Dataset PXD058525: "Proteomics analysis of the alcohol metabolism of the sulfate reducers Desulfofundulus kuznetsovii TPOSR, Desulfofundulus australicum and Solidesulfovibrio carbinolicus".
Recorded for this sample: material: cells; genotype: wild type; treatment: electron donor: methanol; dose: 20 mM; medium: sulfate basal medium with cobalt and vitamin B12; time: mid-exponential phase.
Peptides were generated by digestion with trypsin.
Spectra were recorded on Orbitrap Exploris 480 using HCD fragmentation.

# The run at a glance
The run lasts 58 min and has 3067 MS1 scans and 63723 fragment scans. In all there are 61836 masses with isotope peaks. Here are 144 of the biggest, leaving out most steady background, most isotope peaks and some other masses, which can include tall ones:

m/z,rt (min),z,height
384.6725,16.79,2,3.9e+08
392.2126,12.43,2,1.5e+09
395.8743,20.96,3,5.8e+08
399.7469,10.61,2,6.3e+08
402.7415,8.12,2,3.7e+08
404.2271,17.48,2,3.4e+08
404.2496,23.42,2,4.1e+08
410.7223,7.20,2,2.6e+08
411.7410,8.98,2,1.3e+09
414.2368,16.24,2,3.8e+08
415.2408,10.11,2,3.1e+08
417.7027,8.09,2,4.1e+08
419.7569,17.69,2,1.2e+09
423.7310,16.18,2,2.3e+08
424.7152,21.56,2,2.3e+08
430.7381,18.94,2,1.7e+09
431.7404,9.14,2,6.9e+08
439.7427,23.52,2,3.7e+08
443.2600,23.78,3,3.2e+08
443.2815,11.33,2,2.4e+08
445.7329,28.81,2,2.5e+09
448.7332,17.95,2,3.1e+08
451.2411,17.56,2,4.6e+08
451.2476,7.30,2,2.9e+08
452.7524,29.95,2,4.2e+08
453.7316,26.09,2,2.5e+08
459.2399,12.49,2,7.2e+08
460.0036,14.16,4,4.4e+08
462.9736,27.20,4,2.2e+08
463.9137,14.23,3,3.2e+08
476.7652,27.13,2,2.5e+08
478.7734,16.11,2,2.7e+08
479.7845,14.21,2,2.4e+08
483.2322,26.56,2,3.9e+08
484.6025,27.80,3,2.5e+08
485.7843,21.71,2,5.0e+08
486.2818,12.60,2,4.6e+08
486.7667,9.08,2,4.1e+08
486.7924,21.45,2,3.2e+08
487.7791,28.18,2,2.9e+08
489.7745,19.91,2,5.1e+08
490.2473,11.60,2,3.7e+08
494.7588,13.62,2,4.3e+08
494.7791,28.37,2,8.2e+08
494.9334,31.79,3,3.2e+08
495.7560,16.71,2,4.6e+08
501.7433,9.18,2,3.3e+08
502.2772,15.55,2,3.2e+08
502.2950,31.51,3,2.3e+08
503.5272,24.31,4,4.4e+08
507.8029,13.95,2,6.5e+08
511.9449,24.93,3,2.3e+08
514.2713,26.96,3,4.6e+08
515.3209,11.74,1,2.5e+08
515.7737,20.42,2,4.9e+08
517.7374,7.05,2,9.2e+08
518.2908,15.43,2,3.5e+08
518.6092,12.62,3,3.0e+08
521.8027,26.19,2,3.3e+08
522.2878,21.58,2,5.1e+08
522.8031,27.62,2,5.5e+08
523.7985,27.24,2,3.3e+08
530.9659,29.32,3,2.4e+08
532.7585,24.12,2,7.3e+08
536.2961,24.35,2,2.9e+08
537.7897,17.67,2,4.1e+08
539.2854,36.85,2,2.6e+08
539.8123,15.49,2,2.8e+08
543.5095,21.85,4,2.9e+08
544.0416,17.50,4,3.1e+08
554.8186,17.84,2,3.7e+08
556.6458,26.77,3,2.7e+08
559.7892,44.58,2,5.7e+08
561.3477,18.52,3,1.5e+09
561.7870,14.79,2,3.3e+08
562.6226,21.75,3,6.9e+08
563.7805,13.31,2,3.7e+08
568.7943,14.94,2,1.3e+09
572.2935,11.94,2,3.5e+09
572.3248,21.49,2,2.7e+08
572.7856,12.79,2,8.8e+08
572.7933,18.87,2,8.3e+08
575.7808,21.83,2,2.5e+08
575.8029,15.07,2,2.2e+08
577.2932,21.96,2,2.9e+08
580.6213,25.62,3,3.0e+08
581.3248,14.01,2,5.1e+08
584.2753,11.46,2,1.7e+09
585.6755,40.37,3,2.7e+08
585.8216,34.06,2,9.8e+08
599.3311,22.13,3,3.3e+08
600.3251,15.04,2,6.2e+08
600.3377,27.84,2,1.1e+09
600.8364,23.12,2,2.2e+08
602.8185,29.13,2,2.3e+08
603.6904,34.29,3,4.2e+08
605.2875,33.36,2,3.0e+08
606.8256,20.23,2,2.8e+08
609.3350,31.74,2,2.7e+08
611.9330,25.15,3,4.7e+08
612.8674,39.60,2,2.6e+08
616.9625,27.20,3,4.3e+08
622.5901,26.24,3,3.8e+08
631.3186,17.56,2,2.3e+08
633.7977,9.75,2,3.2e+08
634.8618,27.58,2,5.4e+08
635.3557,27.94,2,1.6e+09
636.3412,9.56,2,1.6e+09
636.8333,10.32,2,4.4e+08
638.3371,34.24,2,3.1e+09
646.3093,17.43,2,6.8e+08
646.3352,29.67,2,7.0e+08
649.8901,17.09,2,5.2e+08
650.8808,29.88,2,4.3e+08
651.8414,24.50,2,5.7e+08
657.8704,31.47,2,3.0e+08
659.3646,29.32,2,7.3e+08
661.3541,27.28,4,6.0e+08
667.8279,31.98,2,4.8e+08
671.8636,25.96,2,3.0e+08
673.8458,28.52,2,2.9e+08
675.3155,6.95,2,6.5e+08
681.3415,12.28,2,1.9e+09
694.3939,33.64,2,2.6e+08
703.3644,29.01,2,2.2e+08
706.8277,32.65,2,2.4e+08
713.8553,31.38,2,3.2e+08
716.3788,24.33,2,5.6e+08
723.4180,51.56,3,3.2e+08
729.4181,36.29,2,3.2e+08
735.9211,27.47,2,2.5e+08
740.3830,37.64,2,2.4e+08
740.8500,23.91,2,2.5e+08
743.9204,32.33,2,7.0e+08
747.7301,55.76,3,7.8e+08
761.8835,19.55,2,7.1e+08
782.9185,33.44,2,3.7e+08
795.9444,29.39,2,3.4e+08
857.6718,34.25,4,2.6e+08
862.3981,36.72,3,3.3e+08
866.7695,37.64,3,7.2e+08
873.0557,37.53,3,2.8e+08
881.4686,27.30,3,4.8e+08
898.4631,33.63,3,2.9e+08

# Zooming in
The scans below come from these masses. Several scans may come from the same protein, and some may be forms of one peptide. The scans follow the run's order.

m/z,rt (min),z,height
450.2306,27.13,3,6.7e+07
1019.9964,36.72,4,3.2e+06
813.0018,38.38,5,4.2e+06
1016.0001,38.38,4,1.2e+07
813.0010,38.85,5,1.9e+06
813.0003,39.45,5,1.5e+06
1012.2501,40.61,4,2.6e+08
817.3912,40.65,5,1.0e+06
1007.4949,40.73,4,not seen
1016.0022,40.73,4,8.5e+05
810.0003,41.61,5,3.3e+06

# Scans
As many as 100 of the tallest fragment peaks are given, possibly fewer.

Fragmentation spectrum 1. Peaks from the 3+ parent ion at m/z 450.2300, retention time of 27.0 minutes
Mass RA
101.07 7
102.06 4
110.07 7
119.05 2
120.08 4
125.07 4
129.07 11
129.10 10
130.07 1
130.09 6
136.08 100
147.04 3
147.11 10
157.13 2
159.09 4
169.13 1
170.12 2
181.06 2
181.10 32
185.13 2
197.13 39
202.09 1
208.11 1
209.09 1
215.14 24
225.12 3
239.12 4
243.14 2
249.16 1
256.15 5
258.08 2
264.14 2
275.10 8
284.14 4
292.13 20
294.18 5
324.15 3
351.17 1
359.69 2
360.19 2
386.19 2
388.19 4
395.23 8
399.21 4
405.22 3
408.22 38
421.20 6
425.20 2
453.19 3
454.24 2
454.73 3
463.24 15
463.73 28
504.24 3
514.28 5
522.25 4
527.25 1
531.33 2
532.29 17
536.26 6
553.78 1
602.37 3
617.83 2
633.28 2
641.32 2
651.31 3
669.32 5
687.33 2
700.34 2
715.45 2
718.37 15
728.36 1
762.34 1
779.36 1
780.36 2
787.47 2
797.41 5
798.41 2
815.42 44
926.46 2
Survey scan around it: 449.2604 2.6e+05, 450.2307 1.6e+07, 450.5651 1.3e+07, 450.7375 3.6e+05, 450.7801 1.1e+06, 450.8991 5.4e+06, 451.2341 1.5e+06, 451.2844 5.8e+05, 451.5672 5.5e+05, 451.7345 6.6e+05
Peak annotations: 101.07: imm. Q; 102.06: a1; 110.07: imm. H; 120.08: imm. F; 129.10: y1-H2O; 130.09: y1-NH3; 136.08: imm. Y; 147.11: y1; 159.09: imm. W; 215.14: a2; 225.12: b2-H2O; 239.12: internal HT; 243.14: b2; 256.15: internal PW-CO; 264.14: internal YQ-CO; 284.14: internal PW; 292.13: internal YQ; 294.18: y2; 324.15: internal WH; 351.17: y5-NH3²⁺; 359.69: y5²⁺; 386.19: internal HTF; 388.19: b3-H2O; 395.23: y3; 399.21: y6-H2O²⁺; 405.22: internal IYQ; 408.22: y6²⁺; 421.20: internal PWH; 425.20: internal WHT; 463.24: y7-H2O²⁺; 463.73: y7-NH3²⁺; 514.28: y4-H2O; 522.25: internal PWHT; 532.29: y4; 553.78: y8²⁺; 669.32: internal PWHTF; 718.37: y5; 797.41: y6-H2O; 815.42: y6; 926.46: y7-NH3
First choice: EIYQPWHTFK [very strong, 99%]
Source protein: Adenylyl-sulfate reductase subunit alpha (aprA, A0A4P6HRV0, Solidesulfovibrio carbinolicus)

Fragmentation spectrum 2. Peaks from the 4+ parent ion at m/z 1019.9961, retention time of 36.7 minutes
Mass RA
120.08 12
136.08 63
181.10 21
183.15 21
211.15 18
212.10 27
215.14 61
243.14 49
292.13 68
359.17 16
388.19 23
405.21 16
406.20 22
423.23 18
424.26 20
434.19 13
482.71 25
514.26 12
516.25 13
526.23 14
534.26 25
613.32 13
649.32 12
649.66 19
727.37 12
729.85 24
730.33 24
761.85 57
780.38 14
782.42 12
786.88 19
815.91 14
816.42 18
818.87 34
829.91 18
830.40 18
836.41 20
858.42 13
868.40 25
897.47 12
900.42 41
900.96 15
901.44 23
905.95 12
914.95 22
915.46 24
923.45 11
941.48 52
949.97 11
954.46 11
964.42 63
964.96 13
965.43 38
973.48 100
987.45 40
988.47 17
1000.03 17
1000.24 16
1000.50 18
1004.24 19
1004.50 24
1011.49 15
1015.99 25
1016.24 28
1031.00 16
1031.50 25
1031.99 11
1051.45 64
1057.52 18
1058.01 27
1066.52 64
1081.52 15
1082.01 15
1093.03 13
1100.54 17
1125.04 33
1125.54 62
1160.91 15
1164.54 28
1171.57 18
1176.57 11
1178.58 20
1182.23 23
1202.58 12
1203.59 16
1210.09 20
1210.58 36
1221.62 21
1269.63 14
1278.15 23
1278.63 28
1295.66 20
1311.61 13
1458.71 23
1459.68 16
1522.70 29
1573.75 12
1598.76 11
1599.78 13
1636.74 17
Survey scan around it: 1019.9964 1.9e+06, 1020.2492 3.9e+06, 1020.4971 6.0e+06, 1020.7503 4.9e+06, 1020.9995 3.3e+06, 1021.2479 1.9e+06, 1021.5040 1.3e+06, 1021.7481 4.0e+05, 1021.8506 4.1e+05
Peak annotations: 120.08: imm. F; 136.08: imm. Y; 183.15: internal PI-CO; 211.15: internal PI; 212.10: internal NP; 215.14: a2; 243.14: b2; 292.13: internal YQ; 359.17: internal PNF; 388.19: b3-H2O; 405.21: internal IYQ; 406.20: b3; 424.26: internal PIVN; 434.19: y6²⁺; 482.71: y7²⁺; 516.25: b4-H2O; 526.23: y8²⁺; 534.26: b4; 649.32: y16³⁺; 649.66: y16³⁺ iso1; 729.85: y12-CH4SO²⁺; 761.85: y12²⁺; 780.38: b12²⁺; 786.88: y13-CH4SO²⁺; 818.87: y13²⁺; 829.91: b13²⁺; 836.41: y14-CH4SO²⁺; 858.42: b14²⁺; 868.40: y14²⁺; 900.42: y7-CH4SO; 905.95: b15-H2O²⁺; 914.95: b15²⁺; 941.48: y16-CH4SO²⁺; 949.97: b16-NH3²⁺; 954.46: b7; 964.42: y7; 964.96: y16-NH3²⁺; 973.48: y16²⁺; 987.45: y8-CH4SO; 1000.50: b17-NH3²⁺; 1031.00: y17²⁺; 1031.50: y17²⁺ iso1; 1051.45: y8; 1057.52: b18-H2O²⁺; 1058.01: b18-NH3²⁺; 1066.52: b18²⁺; 1081.52: y18²⁺; 1093.03: y19-CH4SO²⁺; 1100.54: y9-CH4SO; 1125.04: y19²⁺; 1125.54: y19²⁺ iso1; 1164.54: y9; 1171.57: b20²⁺; 1202.58: b9; 1203.59: b31³⁺; 1210.09: y21²⁺; 1210.58: y21²⁺ iso1; 1269.63: b22-NH3²⁺; 1278.15: b22²⁺; 1311.61: y10; 1458.71: y12-CH4SO; 1522.70: y12; 1636.74: y13
First choice: EIYQPWHTFKDNVGISTDPIVNPNFISPHNFM(ox)M(ox)R [very strong, 99%]
Source protein: Adenylyl-sulfate reductase subunit alpha (aprA, A0A4P6HRV0, Solidesulfovibrio carbinolicus)

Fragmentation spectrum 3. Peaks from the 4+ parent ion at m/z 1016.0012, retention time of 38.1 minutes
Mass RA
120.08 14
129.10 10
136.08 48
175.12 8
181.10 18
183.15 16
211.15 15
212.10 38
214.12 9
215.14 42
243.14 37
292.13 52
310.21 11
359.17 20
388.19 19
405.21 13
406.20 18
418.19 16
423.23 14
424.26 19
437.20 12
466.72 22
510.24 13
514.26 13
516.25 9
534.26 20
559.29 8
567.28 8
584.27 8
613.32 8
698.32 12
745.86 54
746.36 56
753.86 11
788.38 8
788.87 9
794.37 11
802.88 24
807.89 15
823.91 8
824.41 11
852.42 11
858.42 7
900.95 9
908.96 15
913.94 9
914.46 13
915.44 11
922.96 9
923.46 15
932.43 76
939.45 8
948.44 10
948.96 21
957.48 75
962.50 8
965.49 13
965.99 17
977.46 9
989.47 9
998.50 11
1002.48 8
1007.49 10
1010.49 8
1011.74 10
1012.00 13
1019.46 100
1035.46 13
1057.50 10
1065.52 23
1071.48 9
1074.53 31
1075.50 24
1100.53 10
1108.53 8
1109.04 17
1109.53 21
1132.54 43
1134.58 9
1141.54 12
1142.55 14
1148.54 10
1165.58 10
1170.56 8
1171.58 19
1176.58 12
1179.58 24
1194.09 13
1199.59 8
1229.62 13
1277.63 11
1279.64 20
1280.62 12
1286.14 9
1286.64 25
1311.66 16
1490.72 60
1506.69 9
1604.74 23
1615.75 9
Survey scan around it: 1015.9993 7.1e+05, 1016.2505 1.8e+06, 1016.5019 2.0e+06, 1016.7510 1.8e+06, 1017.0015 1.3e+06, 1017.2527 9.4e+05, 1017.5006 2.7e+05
Peak annotations: 120.08: imm. F; 136.08: imm. Y; 175.12: y1; 183.15: internal PI-CO; 211.15: internal PI; 212.10: internal NP; 214.12: internal NV; 215.14: a2; 243.14: b2; 292.13: internal YQ; 310.21: internal PIV; 359.17: internal PNF; 388.19: b3-H2O; 405.21: internal IYQ; 406.20: b3; 418.19: y6²⁺; 424.26: internal PIVN; 437.20: y3; 466.72: y7²⁺; 510.24: y8²⁺; 516.25: b4-H2O; 534.26: b4; 559.29: internal PNFIS; 584.27: y4; 698.32: y5; 745.86: y12²⁺; 746.36: y12²⁺ iso1; 788.38: b12²⁺; 788.87: b12²⁺ iso1; 794.37: y13-NH3²⁺; 802.88: y13²⁺; 852.42: y14²⁺; 908.96: y15²⁺; 913.94: b15-H2O²⁺; 914.46: b15-NH3²⁺; 922.96: b15²⁺; 923.46: b15²⁺ iso1; 932.43: y7; 948.96: y16-NH3²⁺; 957.48: y16²⁺; 1011.74: precursor-NH3⁴⁺; 1012.00: precursor-NH3⁴⁺ iso1; 1019.46: y8; 1065.52: y18²⁺; 1071.48: b8; 1074.53: b18²⁺; 1100.53: y19-NH3²⁺; 1109.04: y19²⁺; 1132.54: y9; 1165.58: y20²⁺; 1170.56: b20-H2O²⁺; 1176.58: y30³⁺; 1179.58: b20²⁺; 1194.09: y21²⁺; 1277.63: b22-NH3²⁺; 1286.14: b22²⁺; 1286.64: b22²⁺ iso1; 1490.72: y12; 1604.74: y13
First choice: EIYQPW(ox)HTFKDNVGISTDPIVNPNFISPHNFMMR [weak, 45%] or EIYQPWH(ox)TFKDNVGISTDPIVNPNFISPHNFMMR [very weak, 20%] or EIYQP(ox)WHTFKDNVGISTDPIVNPNFISPHNFMMR [very weak, 5%] or something unlisted [very weak, 30%]
Source protein: Adenylyl-sulfate reductase subunit alpha (aprA, A0A4P6HRV0, Solidesulfovibrio carbinolicus), if the peptide is right

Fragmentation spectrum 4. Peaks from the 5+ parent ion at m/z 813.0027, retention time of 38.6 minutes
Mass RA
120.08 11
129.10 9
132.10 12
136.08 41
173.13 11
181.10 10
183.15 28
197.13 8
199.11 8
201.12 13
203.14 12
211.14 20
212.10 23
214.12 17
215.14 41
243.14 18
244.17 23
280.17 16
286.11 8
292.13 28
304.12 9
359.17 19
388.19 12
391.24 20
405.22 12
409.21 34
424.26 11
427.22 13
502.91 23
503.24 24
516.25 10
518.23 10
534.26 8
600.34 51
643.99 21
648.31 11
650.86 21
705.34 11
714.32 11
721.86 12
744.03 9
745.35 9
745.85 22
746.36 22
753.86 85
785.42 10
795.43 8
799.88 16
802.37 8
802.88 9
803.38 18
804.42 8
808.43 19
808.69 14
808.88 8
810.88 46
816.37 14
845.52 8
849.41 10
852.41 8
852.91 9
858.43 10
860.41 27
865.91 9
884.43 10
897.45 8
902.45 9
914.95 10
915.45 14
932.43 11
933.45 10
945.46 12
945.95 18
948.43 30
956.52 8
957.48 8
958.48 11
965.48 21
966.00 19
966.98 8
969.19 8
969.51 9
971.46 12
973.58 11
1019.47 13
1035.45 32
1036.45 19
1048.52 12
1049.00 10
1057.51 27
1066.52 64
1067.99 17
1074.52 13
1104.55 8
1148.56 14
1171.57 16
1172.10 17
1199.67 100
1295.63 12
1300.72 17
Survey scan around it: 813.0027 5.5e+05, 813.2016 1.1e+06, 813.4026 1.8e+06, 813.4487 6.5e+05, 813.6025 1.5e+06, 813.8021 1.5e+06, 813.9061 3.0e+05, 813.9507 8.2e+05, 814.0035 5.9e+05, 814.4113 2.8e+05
Relative to scan 2, the neutral mass is about 15.98 Da lighter. The peaks in common include scan 2's b2, b4, b14²⁺, b15²⁺, b18²⁺ and b20²⁺. Shifted by that mass, divided by the ion's charge: scan 2's y7 to 948.43, y8 to 1035.45, y8²⁺ to 518.23, y9 to 1148.56, y10 to 1295.63.
Peak annotations: 120.08: imm. F; 136.08: imm. Y; 215.14: a2; 243.14: b2; 286.11: internal STD-H2O; 292.13: y4-NH3²⁺; 304.12: internal STD; 359.17: internal PNF; 388.19: b3-H2O; 405.22: internal IYQ; 427.22: internal TDPI; 502.91: y12³⁺; 503.24: y12³⁺ iso1; 516.25: b4-H2O; 518.23: y8²⁺; 534.26: b4; 643.99: y16³⁺; 648.31: y10²⁺; 705.34: y11²⁺; 714.32: y5; 721.86: y12-CH4SO²⁺; 745.35: y12-NH3²⁺; 753.86: y12²⁺; 802.37: y13-NH3²⁺; 802.88: y13-NH3²⁺ iso1; 803.38: y13-NH3²⁺ iso2; 810.88: y13²⁺; 849.41: b14-H2O²⁺; 858.43: b14²⁺; 860.41: y14²⁺; 884.43: y7-CH4SO; 914.95: b15²⁺; 915.45: b15²⁺ iso1; 948.43: y7; 958.48: b16²⁺; 965.48: y16²⁺; 971.46: y8-CH4SO; 1035.45: y8; 1057.51: b18-H2O²⁺; 1066.52: b18²⁺; 1148.56: y9; 1171.57: b20²⁺; 1295.63: y10
First choice: EIYQPWHTFKDNVGISTDPIVNPNFISPHNFM(ox)MR [weak, 50%] or EIYQPWHTFKDNVGISTDPIVNPNFISPHNFMM(ox)R [weak, 40%]
Source protein: Adenylyl-sulfate reductase subunit alpha (aprA, A0A4P6HRV0, Solidesulfovibrio carbinolicus)

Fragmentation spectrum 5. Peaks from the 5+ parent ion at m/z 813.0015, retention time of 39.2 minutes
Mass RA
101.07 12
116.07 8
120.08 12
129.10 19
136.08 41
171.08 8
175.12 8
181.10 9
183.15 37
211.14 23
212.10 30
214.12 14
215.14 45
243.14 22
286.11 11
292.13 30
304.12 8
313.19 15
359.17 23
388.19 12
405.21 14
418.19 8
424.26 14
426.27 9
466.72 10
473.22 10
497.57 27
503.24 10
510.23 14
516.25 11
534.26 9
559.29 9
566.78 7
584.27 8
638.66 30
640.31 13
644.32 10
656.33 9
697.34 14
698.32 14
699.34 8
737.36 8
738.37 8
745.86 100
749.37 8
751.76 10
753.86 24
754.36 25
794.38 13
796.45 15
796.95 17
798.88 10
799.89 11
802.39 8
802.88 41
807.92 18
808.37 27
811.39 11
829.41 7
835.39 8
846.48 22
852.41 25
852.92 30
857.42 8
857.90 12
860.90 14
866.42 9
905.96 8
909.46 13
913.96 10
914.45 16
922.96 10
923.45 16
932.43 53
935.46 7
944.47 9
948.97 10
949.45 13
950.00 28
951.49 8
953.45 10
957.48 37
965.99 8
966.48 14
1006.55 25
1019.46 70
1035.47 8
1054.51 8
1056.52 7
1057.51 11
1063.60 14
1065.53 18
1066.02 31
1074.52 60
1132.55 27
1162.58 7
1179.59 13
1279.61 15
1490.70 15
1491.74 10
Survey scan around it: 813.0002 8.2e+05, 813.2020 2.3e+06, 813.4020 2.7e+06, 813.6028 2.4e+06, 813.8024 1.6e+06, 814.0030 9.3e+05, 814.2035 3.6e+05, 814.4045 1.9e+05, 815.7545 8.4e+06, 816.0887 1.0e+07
Peak annotations: 101.07: imm. Q; 120.08: imm. F; 136.08: imm. Y; 175.12: y1; 183.15: internal PI-CO; 211.14: internal PI; 212.10: internal NP; 214.12: internal NV; 215.14: a2; 243.14: b2; 286.11: internal STD-H2O; 292.13: internal YQ; 304.12: internal STD; 359.17: internal PNF; 388.19: b3-H2O; 405.21: internal IYQ; 418.19: y6²⁺; 424.26: internal PIVN; 466.72: y7²⁺; 497.57: y12³⁺; 510.23: y8²⁺; 516.25: b4-H2O; 534.26: b4; 559.29: internal PNFIS; 566.78: y9²⁺; 584.27: y4; 638.66: y16³⁺; 640.31: y10²⁺; 697.34: y11²⁺; 698.32: y5; 737.36: y12-NH3²⁺; 745.86: y12²⁺; 794.38: y13-NH3²⁺; 802.88: y13²⁺; 829.41: y22³⁺; 852.41: y14²⁺; 852.92: y14²⁺ iso1; 857.42: b14-H2O²⁺; 857.90: b14-NH3²⁺; 866.42: b14²⁺; 913.96: b15-H2O²⁺; 914.45: b15-NH3²⁺; 922.96: b15²⁺; 923.45: b15²⁺ iso1; 932.43: y7; 948.97: y16-NH3²⁺; 957.48: y16²⁺; 966.48: b16²⁺; 1019.46: y8; 1056.52: y18-H2O²⁺; 1065.53: y18²⁺; 1066.02: b18-NH3²⁺; 1074.52: b18²⁺; 1132.55: y9; 1179.59: b20²⁺; 1279.61: y10; 1490.70: y12
First choice: EIYQPW(ox)HTFKDNVGISTDPIVNPNFISPHNFMMR [weak, 45%] or EIYQPWH(ox)TFKDNVGISTDPIVNPNFISPHNFMMR [very weak, 20%] or EIYQP(ox)WHTFKDNVGISTDPIVNPNFISPHNFMMR [very weak, 5%] or something unlisted [very weak, 30%]
Source protein: Adenylyl-sulfate reductase subunit alpha (aprA, A0A4P6HRV0, Solidesulfovibrio carbinolicus), if the peptide is right

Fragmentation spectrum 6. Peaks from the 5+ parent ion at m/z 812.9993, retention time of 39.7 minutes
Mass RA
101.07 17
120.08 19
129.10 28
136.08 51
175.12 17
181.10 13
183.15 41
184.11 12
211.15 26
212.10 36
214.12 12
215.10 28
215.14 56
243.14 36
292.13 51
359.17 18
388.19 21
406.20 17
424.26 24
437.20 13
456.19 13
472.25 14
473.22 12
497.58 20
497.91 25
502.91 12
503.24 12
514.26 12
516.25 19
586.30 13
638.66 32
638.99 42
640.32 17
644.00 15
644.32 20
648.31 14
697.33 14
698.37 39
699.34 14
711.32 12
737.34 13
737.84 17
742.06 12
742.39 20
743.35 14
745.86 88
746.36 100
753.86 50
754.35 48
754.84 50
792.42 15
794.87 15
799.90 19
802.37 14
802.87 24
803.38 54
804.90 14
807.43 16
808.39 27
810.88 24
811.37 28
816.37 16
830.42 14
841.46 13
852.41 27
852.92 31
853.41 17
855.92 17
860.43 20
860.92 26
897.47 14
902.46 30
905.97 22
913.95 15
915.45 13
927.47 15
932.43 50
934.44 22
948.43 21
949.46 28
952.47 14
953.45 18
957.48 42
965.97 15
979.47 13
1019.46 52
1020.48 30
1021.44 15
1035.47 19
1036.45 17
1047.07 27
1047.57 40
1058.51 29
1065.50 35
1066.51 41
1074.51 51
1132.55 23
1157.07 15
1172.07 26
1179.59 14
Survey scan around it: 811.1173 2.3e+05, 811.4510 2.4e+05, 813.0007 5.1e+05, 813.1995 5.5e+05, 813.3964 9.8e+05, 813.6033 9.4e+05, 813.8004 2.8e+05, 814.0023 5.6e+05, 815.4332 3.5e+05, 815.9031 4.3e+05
Peak annotations: 101.07: imm. Q; 120.08: imm. F; 136.08: imm. Y; 175.12: y1; 215.14: a2; 243.14: b2; 359.17: internal PNF; 388.19: b3-H2O; 406.20: b3; 424.26: internal PIVN; 437.20: y3; 473.22: internal NPNF; 497.58: y12³⁺; 497.91: y12³⁺ iso1; 516.25: b4-H2O; 638.66: y16³⁺; 638.99: y16³⁺ iso1; 640.32: y10²⁺; 697.33: y11²⁺; 737.34: y12-NH3²⁺; 737.84: y12-NH3²⁺ iso1; 745.86: y12²⁺; 746.36: y12²⁺ iso1; 802.87: y13²⁺; 816.37: b6-NH3; 852.41: y14²⁺; 852.92: y14²⁺ iso1; 913.95: b15-H2O²⁺; 932.43: y7; 957.48: y16²⁺; 1019.46: y8; 1074.51: b18²⁺; 1132.55: y9; 1157.07: y20-NH3²⁺; 1179.59: b20²⁺
First choice: EIYQPW(ox)HTFKDNVGISTDPIVNPNFISPHNFMMR [very weak, 25%] or EIYQPWH(ox)TFKDNVGISTDPIVNPNFISPHNFMMR [very weak, 10%] or something unlisted [moderate, 65%]
Source protein: Adenylyl-sulfate reductase subunit alpha (aprA, A0A4P6HRV0, Solidesulfovibrio carbinolicus), if the peptide is right

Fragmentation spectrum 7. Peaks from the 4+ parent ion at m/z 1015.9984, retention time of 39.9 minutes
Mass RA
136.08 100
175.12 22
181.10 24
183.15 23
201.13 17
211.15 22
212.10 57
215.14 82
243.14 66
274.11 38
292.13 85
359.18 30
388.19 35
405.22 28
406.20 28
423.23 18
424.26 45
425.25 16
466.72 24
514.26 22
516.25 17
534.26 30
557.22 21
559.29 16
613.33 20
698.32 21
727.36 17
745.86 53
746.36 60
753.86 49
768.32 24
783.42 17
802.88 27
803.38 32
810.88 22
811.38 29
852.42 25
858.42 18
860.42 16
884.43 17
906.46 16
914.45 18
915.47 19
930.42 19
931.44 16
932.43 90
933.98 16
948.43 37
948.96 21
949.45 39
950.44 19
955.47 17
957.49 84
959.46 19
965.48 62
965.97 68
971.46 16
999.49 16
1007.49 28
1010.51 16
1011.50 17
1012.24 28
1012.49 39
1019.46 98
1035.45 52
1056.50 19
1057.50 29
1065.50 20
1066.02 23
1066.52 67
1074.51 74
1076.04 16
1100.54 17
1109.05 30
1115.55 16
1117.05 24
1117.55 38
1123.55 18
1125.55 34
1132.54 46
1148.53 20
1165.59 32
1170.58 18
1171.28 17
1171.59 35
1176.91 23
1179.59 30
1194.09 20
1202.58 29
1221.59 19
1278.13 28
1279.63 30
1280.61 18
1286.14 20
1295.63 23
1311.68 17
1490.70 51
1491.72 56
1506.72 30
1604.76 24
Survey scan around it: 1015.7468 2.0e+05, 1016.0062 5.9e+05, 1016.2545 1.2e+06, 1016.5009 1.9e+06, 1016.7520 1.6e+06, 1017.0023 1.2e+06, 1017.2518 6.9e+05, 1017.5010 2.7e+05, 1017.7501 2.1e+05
Compared with scan 2, the neutral mass is about 15.99 Da lighter. The peaks in common include that scan's b2, b3 and b4.
Peak annotations: 136.08: imm. Y; 175.12: y1; 183.15: internal PI-CO; 201.13: internal IS; 211.15: internal PI; 212.10: internal NP; 215.14: a2; 243.14: b2; 292.13: internal YQ; 388.19: b3-H2O; 405.22: internal IYQ; 406.20: b3; 424.26: internal PIVN; 425.25: internal DPIV; 466.72: y7²⁺; 516.25: b4-H2O; 534.26: b4; 559.29: internal PNFIS; 698.32: y5; 745.86: y12²⁺; 746.36: y12²⁺ iso1; 802.88: y13²⁺; 803.38: y13²⁺ iso1; 852.42: y14²⁺; 914.45: b15-NH3²⁺; 932.43: y7; 948.96: y16-NH3²⁺; 955.47: y32⁴⁺; 957.49: y16²⁺; 1011.50: precursor-H2O⁴⁺; 1019.46: y8; 1056.50: y18-H2O²⁺; 1065.50: b18-H2O²⁺; 1066.02: b18-NH3²⁺; 1074.51: b18²⁺; 1100.54: y19-NH3²⁺; 1109.05: y19²⁺; 1132.54: y9; 1165.59: y20²⁺; 1170.58: b20-H2O²⁺; 1179.59: b20²⁺; 1194.09: y21²⁺; 1279.63: y10; 1286.14: b22²⁺; 1490.70: y12; 1604.76: y13
First choice: EIYQPW(ox)HTFKDNVGISTDPIVNPNFISPHNFMMR [weak, 55%] or EIYQPWH(ox)TFKDNVGISTDPIVNPNFISPHNFMMR [very weak, 15%] or EIYQPWHTFKDNVGISTDP(ox)IVNPNFISPHNFMMR [very weak, 10%] or EIYQP(ox)WHTFKDNVGISTDPIVNPNFISPHNFMMR [very weak, 10%]
Source protein: Adenylyl-sulfate reductase subunit alpha (aprA, A0A4P6HRV0, Solidesulfovibrio carbinolicus)

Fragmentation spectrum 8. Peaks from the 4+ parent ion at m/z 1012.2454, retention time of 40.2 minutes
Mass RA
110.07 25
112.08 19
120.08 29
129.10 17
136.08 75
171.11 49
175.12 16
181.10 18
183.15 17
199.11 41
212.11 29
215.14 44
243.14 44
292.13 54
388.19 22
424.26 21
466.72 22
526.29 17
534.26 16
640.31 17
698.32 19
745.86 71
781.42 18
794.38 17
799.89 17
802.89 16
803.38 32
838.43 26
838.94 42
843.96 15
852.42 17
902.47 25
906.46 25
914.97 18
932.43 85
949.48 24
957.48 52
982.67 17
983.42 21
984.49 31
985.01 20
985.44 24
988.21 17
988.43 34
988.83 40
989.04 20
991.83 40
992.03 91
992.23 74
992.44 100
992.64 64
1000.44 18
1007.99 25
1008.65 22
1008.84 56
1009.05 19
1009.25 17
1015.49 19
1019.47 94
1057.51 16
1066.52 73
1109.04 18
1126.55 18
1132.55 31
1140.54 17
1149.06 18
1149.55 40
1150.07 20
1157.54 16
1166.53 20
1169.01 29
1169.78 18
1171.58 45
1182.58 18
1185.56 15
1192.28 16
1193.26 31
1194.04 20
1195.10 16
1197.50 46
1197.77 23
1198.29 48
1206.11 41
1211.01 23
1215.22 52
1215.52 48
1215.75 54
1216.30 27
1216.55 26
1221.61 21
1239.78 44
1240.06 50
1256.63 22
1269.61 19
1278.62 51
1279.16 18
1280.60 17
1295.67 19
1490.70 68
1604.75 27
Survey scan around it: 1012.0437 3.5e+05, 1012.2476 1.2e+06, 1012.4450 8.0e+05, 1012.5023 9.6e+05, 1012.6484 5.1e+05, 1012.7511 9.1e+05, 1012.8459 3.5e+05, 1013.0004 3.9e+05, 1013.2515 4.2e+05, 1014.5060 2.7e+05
Peak annotations: 110.07: imm. H; 120.08: imm. F; 136.08: imm. Y; 175.12: y1; 215.14: a2; 243.14: b2; 388.19: b3-H2O; 424.26: internal PIVN; 466.72: y7²⁺; 534.26: b4; 640.31: y10²⁺; 698.32: y5; 745.86: y12²⁺; 794.38: y13-NH3²⁺; 802.89: y13²⁺; 852.42: y14²⁺; 906.46: b15-H2O²⁺; 932.43: y7; 957.48: y16²⁺; 1007.99: precursor-NH3⁴⁺; 1019.47: y8; 1109.04: y19²⁺; 1132.55: y9; 1171.58: y30³⁺; 1185.56: y21-NH3²⁺; 1221.61: b21²⁺; 1269.61: b22-H2O²⁺; 1278.62: b22²⁺; 1490.70: y12; 1604.75: y13
First choice: EIYQPWHTFKDN(deam)VGISTDPIVNPNFISPHNFMMR [weak, 40%] or EIYQPWHTFKDNVGISTDPIVNPNFISPHNFMMR isolated at M+1 [very weak, 35%] or something unlisted [very weak, 25%]
Source protein: Adenylyl-sulfate reductase subunit alpha (aprA, A0A4P6HRV0, Solidesulfovibrio carbinolicus), if the peptide is right

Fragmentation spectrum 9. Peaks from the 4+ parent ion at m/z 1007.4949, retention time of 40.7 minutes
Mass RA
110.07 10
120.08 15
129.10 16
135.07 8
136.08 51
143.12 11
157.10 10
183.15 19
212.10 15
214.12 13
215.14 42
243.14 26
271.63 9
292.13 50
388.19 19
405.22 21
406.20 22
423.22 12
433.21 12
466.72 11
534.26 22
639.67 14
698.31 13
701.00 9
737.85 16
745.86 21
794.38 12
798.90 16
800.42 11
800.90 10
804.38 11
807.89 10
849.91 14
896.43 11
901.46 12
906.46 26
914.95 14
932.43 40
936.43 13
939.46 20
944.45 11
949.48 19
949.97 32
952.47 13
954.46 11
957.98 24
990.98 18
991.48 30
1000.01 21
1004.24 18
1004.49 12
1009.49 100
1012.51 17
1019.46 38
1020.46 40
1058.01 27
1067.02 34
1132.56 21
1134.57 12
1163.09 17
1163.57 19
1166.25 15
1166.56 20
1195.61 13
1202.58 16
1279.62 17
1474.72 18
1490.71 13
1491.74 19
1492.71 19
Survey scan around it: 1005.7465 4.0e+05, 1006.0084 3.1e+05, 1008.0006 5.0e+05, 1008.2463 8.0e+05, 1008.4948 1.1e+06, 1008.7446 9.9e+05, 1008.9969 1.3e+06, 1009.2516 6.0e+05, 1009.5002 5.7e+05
Peak annotations: 110.07: imm. H; 120.08: imm. F; 136.08: imm. Y; 215.14: a2; 243.14: b2; 388.19: b3-H2O; 405.22: internal IYQ; 406.20: b3; 466.72: y7²⁺; 534.26: b4; 698.31: y5; 745.86: y12²⁺; 794.38: y13-NH3²⁺; 849.91: b14-NH3²⁺; 906.46: b15-NH3²⁺; 914.95: b15²⁺; 932.43: y7; 936.43: b7-H2O; 949.48: b16²⁺; 949.97: b16²⁺ iso1; 954.46: b7; 990.98: b17-H2O²⁺; 991.48: y26³⁺; 1000.01: b17²⁺; 1019.46: y8; 1020.46: y8 iso1; 1132.56: y9; 1202.58: b9; 1279.62: y10; 1490.71: y12
First choice: EIYQPWHTFKDNVGIS(-h2o)TDPIVNPNFISPHNFMMR [very weak, 10%] or EIYQPWHT(-h2o)FKDNVGISTDPIVNPNFISPHNFMMR [very weak, 10%] or EIYQPWHTFKDNVGIST(-h2o)DPIVNPNFISPHNFMMR [very weak, 5%] or EIYQPWHTFKD(-h2o)NVGISTDPIVNPNFISPHNFMMR [very weak, 5%] or something unlisted [moderate, 70%]
Source protein: Adenylyl-sulfate reductase subunit alpha (aprA, A0A4P6HRV0, Solidesulfovibrio carbinolicus), if the peptide is right

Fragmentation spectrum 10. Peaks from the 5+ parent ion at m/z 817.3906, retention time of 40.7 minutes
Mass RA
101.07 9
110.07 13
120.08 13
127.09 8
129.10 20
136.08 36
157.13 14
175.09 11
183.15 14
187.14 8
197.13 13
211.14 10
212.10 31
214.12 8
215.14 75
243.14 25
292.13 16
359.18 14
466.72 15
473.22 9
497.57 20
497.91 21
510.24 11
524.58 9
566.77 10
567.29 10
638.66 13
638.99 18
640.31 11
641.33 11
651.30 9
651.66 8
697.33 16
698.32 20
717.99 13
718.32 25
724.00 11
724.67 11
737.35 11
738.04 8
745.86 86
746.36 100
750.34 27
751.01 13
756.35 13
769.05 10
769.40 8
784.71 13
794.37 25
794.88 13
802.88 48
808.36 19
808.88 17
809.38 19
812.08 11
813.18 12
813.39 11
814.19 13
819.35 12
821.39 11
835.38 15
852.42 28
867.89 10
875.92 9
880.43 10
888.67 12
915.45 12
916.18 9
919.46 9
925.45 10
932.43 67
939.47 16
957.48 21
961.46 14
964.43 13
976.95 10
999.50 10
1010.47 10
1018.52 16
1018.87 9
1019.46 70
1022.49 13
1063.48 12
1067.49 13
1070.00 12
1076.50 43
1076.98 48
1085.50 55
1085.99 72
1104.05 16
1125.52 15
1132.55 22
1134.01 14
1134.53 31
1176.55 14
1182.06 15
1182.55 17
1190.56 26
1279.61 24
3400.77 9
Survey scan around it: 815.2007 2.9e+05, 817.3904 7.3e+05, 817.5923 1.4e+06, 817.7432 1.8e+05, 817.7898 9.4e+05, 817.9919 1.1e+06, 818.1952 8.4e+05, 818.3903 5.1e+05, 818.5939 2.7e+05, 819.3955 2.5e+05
Peak annotations: 101.07: imm. Q; 110.07: imm. H; 120.08: imm. F; 136.08: imm. Y; 183.15: internal PI-CO; 211.14: internal PI; 212.10: internal NP; 214.12: internal NV; 215.14: a2; 243.14: b2; 292.13: internal YQ; 359.18: internal PNF; 466.72: y7²⁺; 473.22: internal NPNF; 497.57: y12³⁺; 497.91: y12³⁺ iso1; 510.24: y8²⁺; 566.77: y9²⁺; 638.66: y16³⁺; 638.99: y16³⁺ iso1; 640.31: y10²⁺; 697.33: y11²⁺; 698.32: y5; 724.00: b18³⁺; 737.35: y12-NH3²⁺; 745.86: y12²⁺; 746.36: y12²⁺ iso1; 756.35: b19³⁺; 794.37: y13-NH3²⁺; 802.88: y13²⁺; 835.38: y6; 852.42: y14²⁺; 932.43: y7; 957.48: y16²⁺; 1019.46: y8; 1076.50: b18-H2O²⁺; 1076.98: b18-NH3²⁺; 1085.50: b18²⁺; 1125.52: b19-NH3²⁺; 1132.55: y9; 1134.01: b19²⁺; 1182.06: b20-NH3²⁺; 1190.56: b20²⁺; 1279.61: y10
First choice: EIYQPWHTFKDNVGISTDPIVNPNFISPHNFMMR + a calcium ion in place of two protons (+37.947 Da) (site open) [weak, 40%] or something unlisted [weak, 60%]
Source protein: Adenylyl-sulfate reductase subunit alpha (aprA, A0A4P6HRV0, Solidesulfovibrio carbinolicus), if the peptide is right

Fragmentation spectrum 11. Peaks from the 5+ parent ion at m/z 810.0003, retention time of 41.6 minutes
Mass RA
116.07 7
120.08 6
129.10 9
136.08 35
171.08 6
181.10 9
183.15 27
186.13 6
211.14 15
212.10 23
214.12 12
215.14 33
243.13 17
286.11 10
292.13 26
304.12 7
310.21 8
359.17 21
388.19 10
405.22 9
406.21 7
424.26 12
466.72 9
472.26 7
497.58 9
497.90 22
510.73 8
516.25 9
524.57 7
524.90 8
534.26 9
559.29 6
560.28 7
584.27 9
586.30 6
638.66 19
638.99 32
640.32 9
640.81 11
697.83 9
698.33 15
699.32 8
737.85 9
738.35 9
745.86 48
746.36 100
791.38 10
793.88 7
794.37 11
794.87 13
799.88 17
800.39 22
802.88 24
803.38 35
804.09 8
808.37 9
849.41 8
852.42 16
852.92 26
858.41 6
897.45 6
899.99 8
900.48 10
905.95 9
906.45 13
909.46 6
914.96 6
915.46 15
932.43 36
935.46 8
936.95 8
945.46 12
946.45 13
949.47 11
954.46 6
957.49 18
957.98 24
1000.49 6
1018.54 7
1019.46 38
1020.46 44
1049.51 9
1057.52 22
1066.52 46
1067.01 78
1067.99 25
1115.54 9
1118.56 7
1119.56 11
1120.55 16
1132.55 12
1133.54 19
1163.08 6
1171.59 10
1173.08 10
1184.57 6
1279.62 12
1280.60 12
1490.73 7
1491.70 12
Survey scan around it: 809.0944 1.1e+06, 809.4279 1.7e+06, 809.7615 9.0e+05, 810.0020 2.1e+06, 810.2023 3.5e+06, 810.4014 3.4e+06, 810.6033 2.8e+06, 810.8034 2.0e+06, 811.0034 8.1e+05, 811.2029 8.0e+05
Compared with scan 2, the neutral mass is about 30.99 Da lighter. Recurring here: that scan's b2, b3, b4, b7, b14²⁺, b15²⁺, b18²⁺ and b20²⁺. Moved by the same mass, divided by the ion's charge: scan 2's y12 to 1491.70, y12²⁺ to 746.36, y13²⁺ to 803.38, y14²⁺ to 852.92, y16²⁺ to 957.98.
Peak annotations: 120.08: imm. F; 136.08: imm. Y; 183.15: internal PI-CO; 186.13: internal NV-CO; 211.14: internal PI; 212.10: internal NP; 214.12: internal NV; 215.14: a2; 243.13: b2; 286.11: internal STD-H2O; 292.13: internal YQ; 304.12: internal STD; 310.21: internal PIV; 388.19: b3-H2O; 405.22: internal IYQ; 406.21: b3; 424.26: internal PIVN; 466.72: y7²⁺; 497.90: y12³⁺; 516.25: b4-H2O; 534.26: b4; 584.27: y4; 638.99: y16³⁺; 640.32: y10²⁺; 697.83: y11²⁺; 698.33: y5; 737.85: y12-NH3²⁺; 738.35: y12-NH3²⁺ iso1; 746.36: y12²⁺; 794.37: y13-H2O²⁺; 794.87: y13-NH3²⁺; 803.38: y13²⁺; 849.41: b14-H2O²⁺; 852.42: b22³⁺; 852.92: y14²⁺; 858.41: b14²⁺; 905.95: b15-H2O²⁺; 906.45: b15-NH3²⁺; 909.46: y15²⁺; 914.96: b15²⁺; 932.43: y7; 949.47: b16-H2O²⁺; 954.46: b7; 957.98: y16²⁺; 1000.49: b17-NH3²⁺; 1019.46: y8; 1020.46: y8 iso1; 1057.52: b18-H2O²⁺; 1066.52: b18²⁺; 1115.54: y9-NH3; 1132.55: y9; 1163.08: b20-NH3²⁺; 1171.59: b20²⁺; 1184.57: b9-H2O; 1279.62: y10; 1491.70: y12
First choice: EIYQPWHTFKDNVGISTDPIVNPN(deam)FISPHNFMMR [moderate, 75%] or something unlisted [very weak, 25%]
Source protein: Adenylyl-sulfate reductase subunit alpha (aprA, A0A4P6HRV0, Solidesulfovibrio carbinolicus), if the peptide is right

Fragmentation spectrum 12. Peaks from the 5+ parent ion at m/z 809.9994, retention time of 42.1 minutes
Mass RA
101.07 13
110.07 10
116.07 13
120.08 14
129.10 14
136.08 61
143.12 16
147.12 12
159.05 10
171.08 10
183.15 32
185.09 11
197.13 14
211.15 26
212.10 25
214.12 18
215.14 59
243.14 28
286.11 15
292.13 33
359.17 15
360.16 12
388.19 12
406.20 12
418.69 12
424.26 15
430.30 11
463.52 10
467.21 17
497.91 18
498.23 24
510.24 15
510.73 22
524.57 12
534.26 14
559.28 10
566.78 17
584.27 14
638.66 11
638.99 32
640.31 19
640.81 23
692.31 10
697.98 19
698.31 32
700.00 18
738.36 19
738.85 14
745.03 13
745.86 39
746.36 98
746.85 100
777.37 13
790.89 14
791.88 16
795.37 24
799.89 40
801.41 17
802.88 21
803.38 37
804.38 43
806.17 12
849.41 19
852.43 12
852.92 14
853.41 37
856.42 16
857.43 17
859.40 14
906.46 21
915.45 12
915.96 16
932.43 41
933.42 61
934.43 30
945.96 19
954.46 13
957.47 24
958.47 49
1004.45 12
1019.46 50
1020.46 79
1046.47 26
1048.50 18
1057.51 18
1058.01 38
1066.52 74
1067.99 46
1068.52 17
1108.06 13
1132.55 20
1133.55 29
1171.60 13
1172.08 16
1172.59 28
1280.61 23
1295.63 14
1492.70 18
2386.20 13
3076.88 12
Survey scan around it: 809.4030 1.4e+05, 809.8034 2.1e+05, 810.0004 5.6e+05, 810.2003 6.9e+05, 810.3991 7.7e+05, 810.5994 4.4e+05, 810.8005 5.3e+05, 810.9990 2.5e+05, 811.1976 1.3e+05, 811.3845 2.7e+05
Peak annotations: 101.07: imm. Q; 110.07: imm. H; 120.08: imm. F; 136.08: imm. Y; 215.14: a2; 243.14: b2; 360.16: internal PN(deam)F; 388.19: b3-H2O; 406.20: b3; 497.91: y12³⁺; 510.24: y8²⁺; 534.26: b4; 566.78: y9²⁺; 584.27: y4; 638.99: y16³⁺; 640.31: y10²⁺; 698.31: y5; 746.36: y12²⁺; 803.38: y13²⁺; 849.41: b14-H2O²⁺; 852.43: b22³⁺; 852.92: y14²⁺; 906.46: b15-NH3²⁺; 932.43: y7; 954.46: b7; 958.47: b16²⁺; 1019.46: y8; 1057.51: b18-H2O²⁺; 1058.01: b18-NH3²⁺; 1066.52: b18²⁺; 1132.55: y9; 1171.60: b20²⁺
First choice: EIYQPWHTFKDNVGISTDPIVNPN(deam)FISPHNFMMR [very weak, 30%] or EIYQPWHTFKDNVGISTDPIVN(deam)PNFISPHNFMMR [very weak, 20%] or EIYQPWHTFKDNVGISTDPIVNPNFISPHN(deam)FMMR [very weak, 15%] or EIYQPWHTFKDNVGISTDPIVNPNFISPHNFMMR isolated at M+1 [very weak, 15%] or something unlisted [very weak, 20%]
Source protein: Adenylyl-sulfate reductase subunit alpha (aprA, A0A4P6HRV0, Solidesulfovibrio carbinolicus), if the peptide is right

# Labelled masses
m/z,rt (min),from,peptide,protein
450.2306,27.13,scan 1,EIYQPWHTFK,aprA
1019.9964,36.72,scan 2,EIYQPWHTFKDNVGISTDPIVNPNFISPHNFM(ox)M(ox)R,aprA
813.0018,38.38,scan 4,EIYQPWHTFKDNVGISTDPIVNPNFISPHNFM(ox)MR (site uncertain),aprA
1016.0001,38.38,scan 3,EIYQPW(ox)HTFKDNVGISTDPIVNPNFISPHNFMMR (only a guess),"aprA, if the peptide is right"
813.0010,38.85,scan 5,EIYQPW(ox)HTFKDNVGISTDPIVNPNFISPHNFMMR (only a guess),"aprA, if the peptide is right"
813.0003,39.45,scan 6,EIYQPW(ox)HTFKDNVGISTDPIVNPNFISPHNFMMR (only a guess),"aprA, if the peptide is right"
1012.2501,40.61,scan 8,EIYQPWHTFKDN(deam)VGISTDPIVNPNFISPHNFMMR (only a guess),"aprA, if the peptide is right"
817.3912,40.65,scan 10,"EIYQPWHTFKDNVGISTDPIVNPNFISPHNFMMR and a calcium ion in place of two protons (+37.947 Da), position not fixed by the fragments (only a guess)","aprA, if the peptide is right"
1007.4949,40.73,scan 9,EIYQPWHTFKDNVGIS(-h2o)TDPIVNPNFISPHNFMMR (only a guess),"aprA, if the peptide is right"
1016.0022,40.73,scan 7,EIYQPW(ox)HTFKDNVGISTDPIVNPNFISPHNFMMR (site uncertain),aprA
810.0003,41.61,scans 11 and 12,EIYQPWHTFKDNVGISTDPIVNPN(deam)FISPHNFMMR (uncertain),"aprA, if the peptide is right"

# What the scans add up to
- Scans 1, 2, 4 and 7: 2 peptides of Adenylyl-sulfate reductase subunit alpha (aprA, A0A4P6HRV0, Solidesulfovibrio carbinolicus). These scans cover residues 510-543 of its 666 residues. Scans 3, 5, 6, 8, 9, 10, 11 and 12 may belong here too.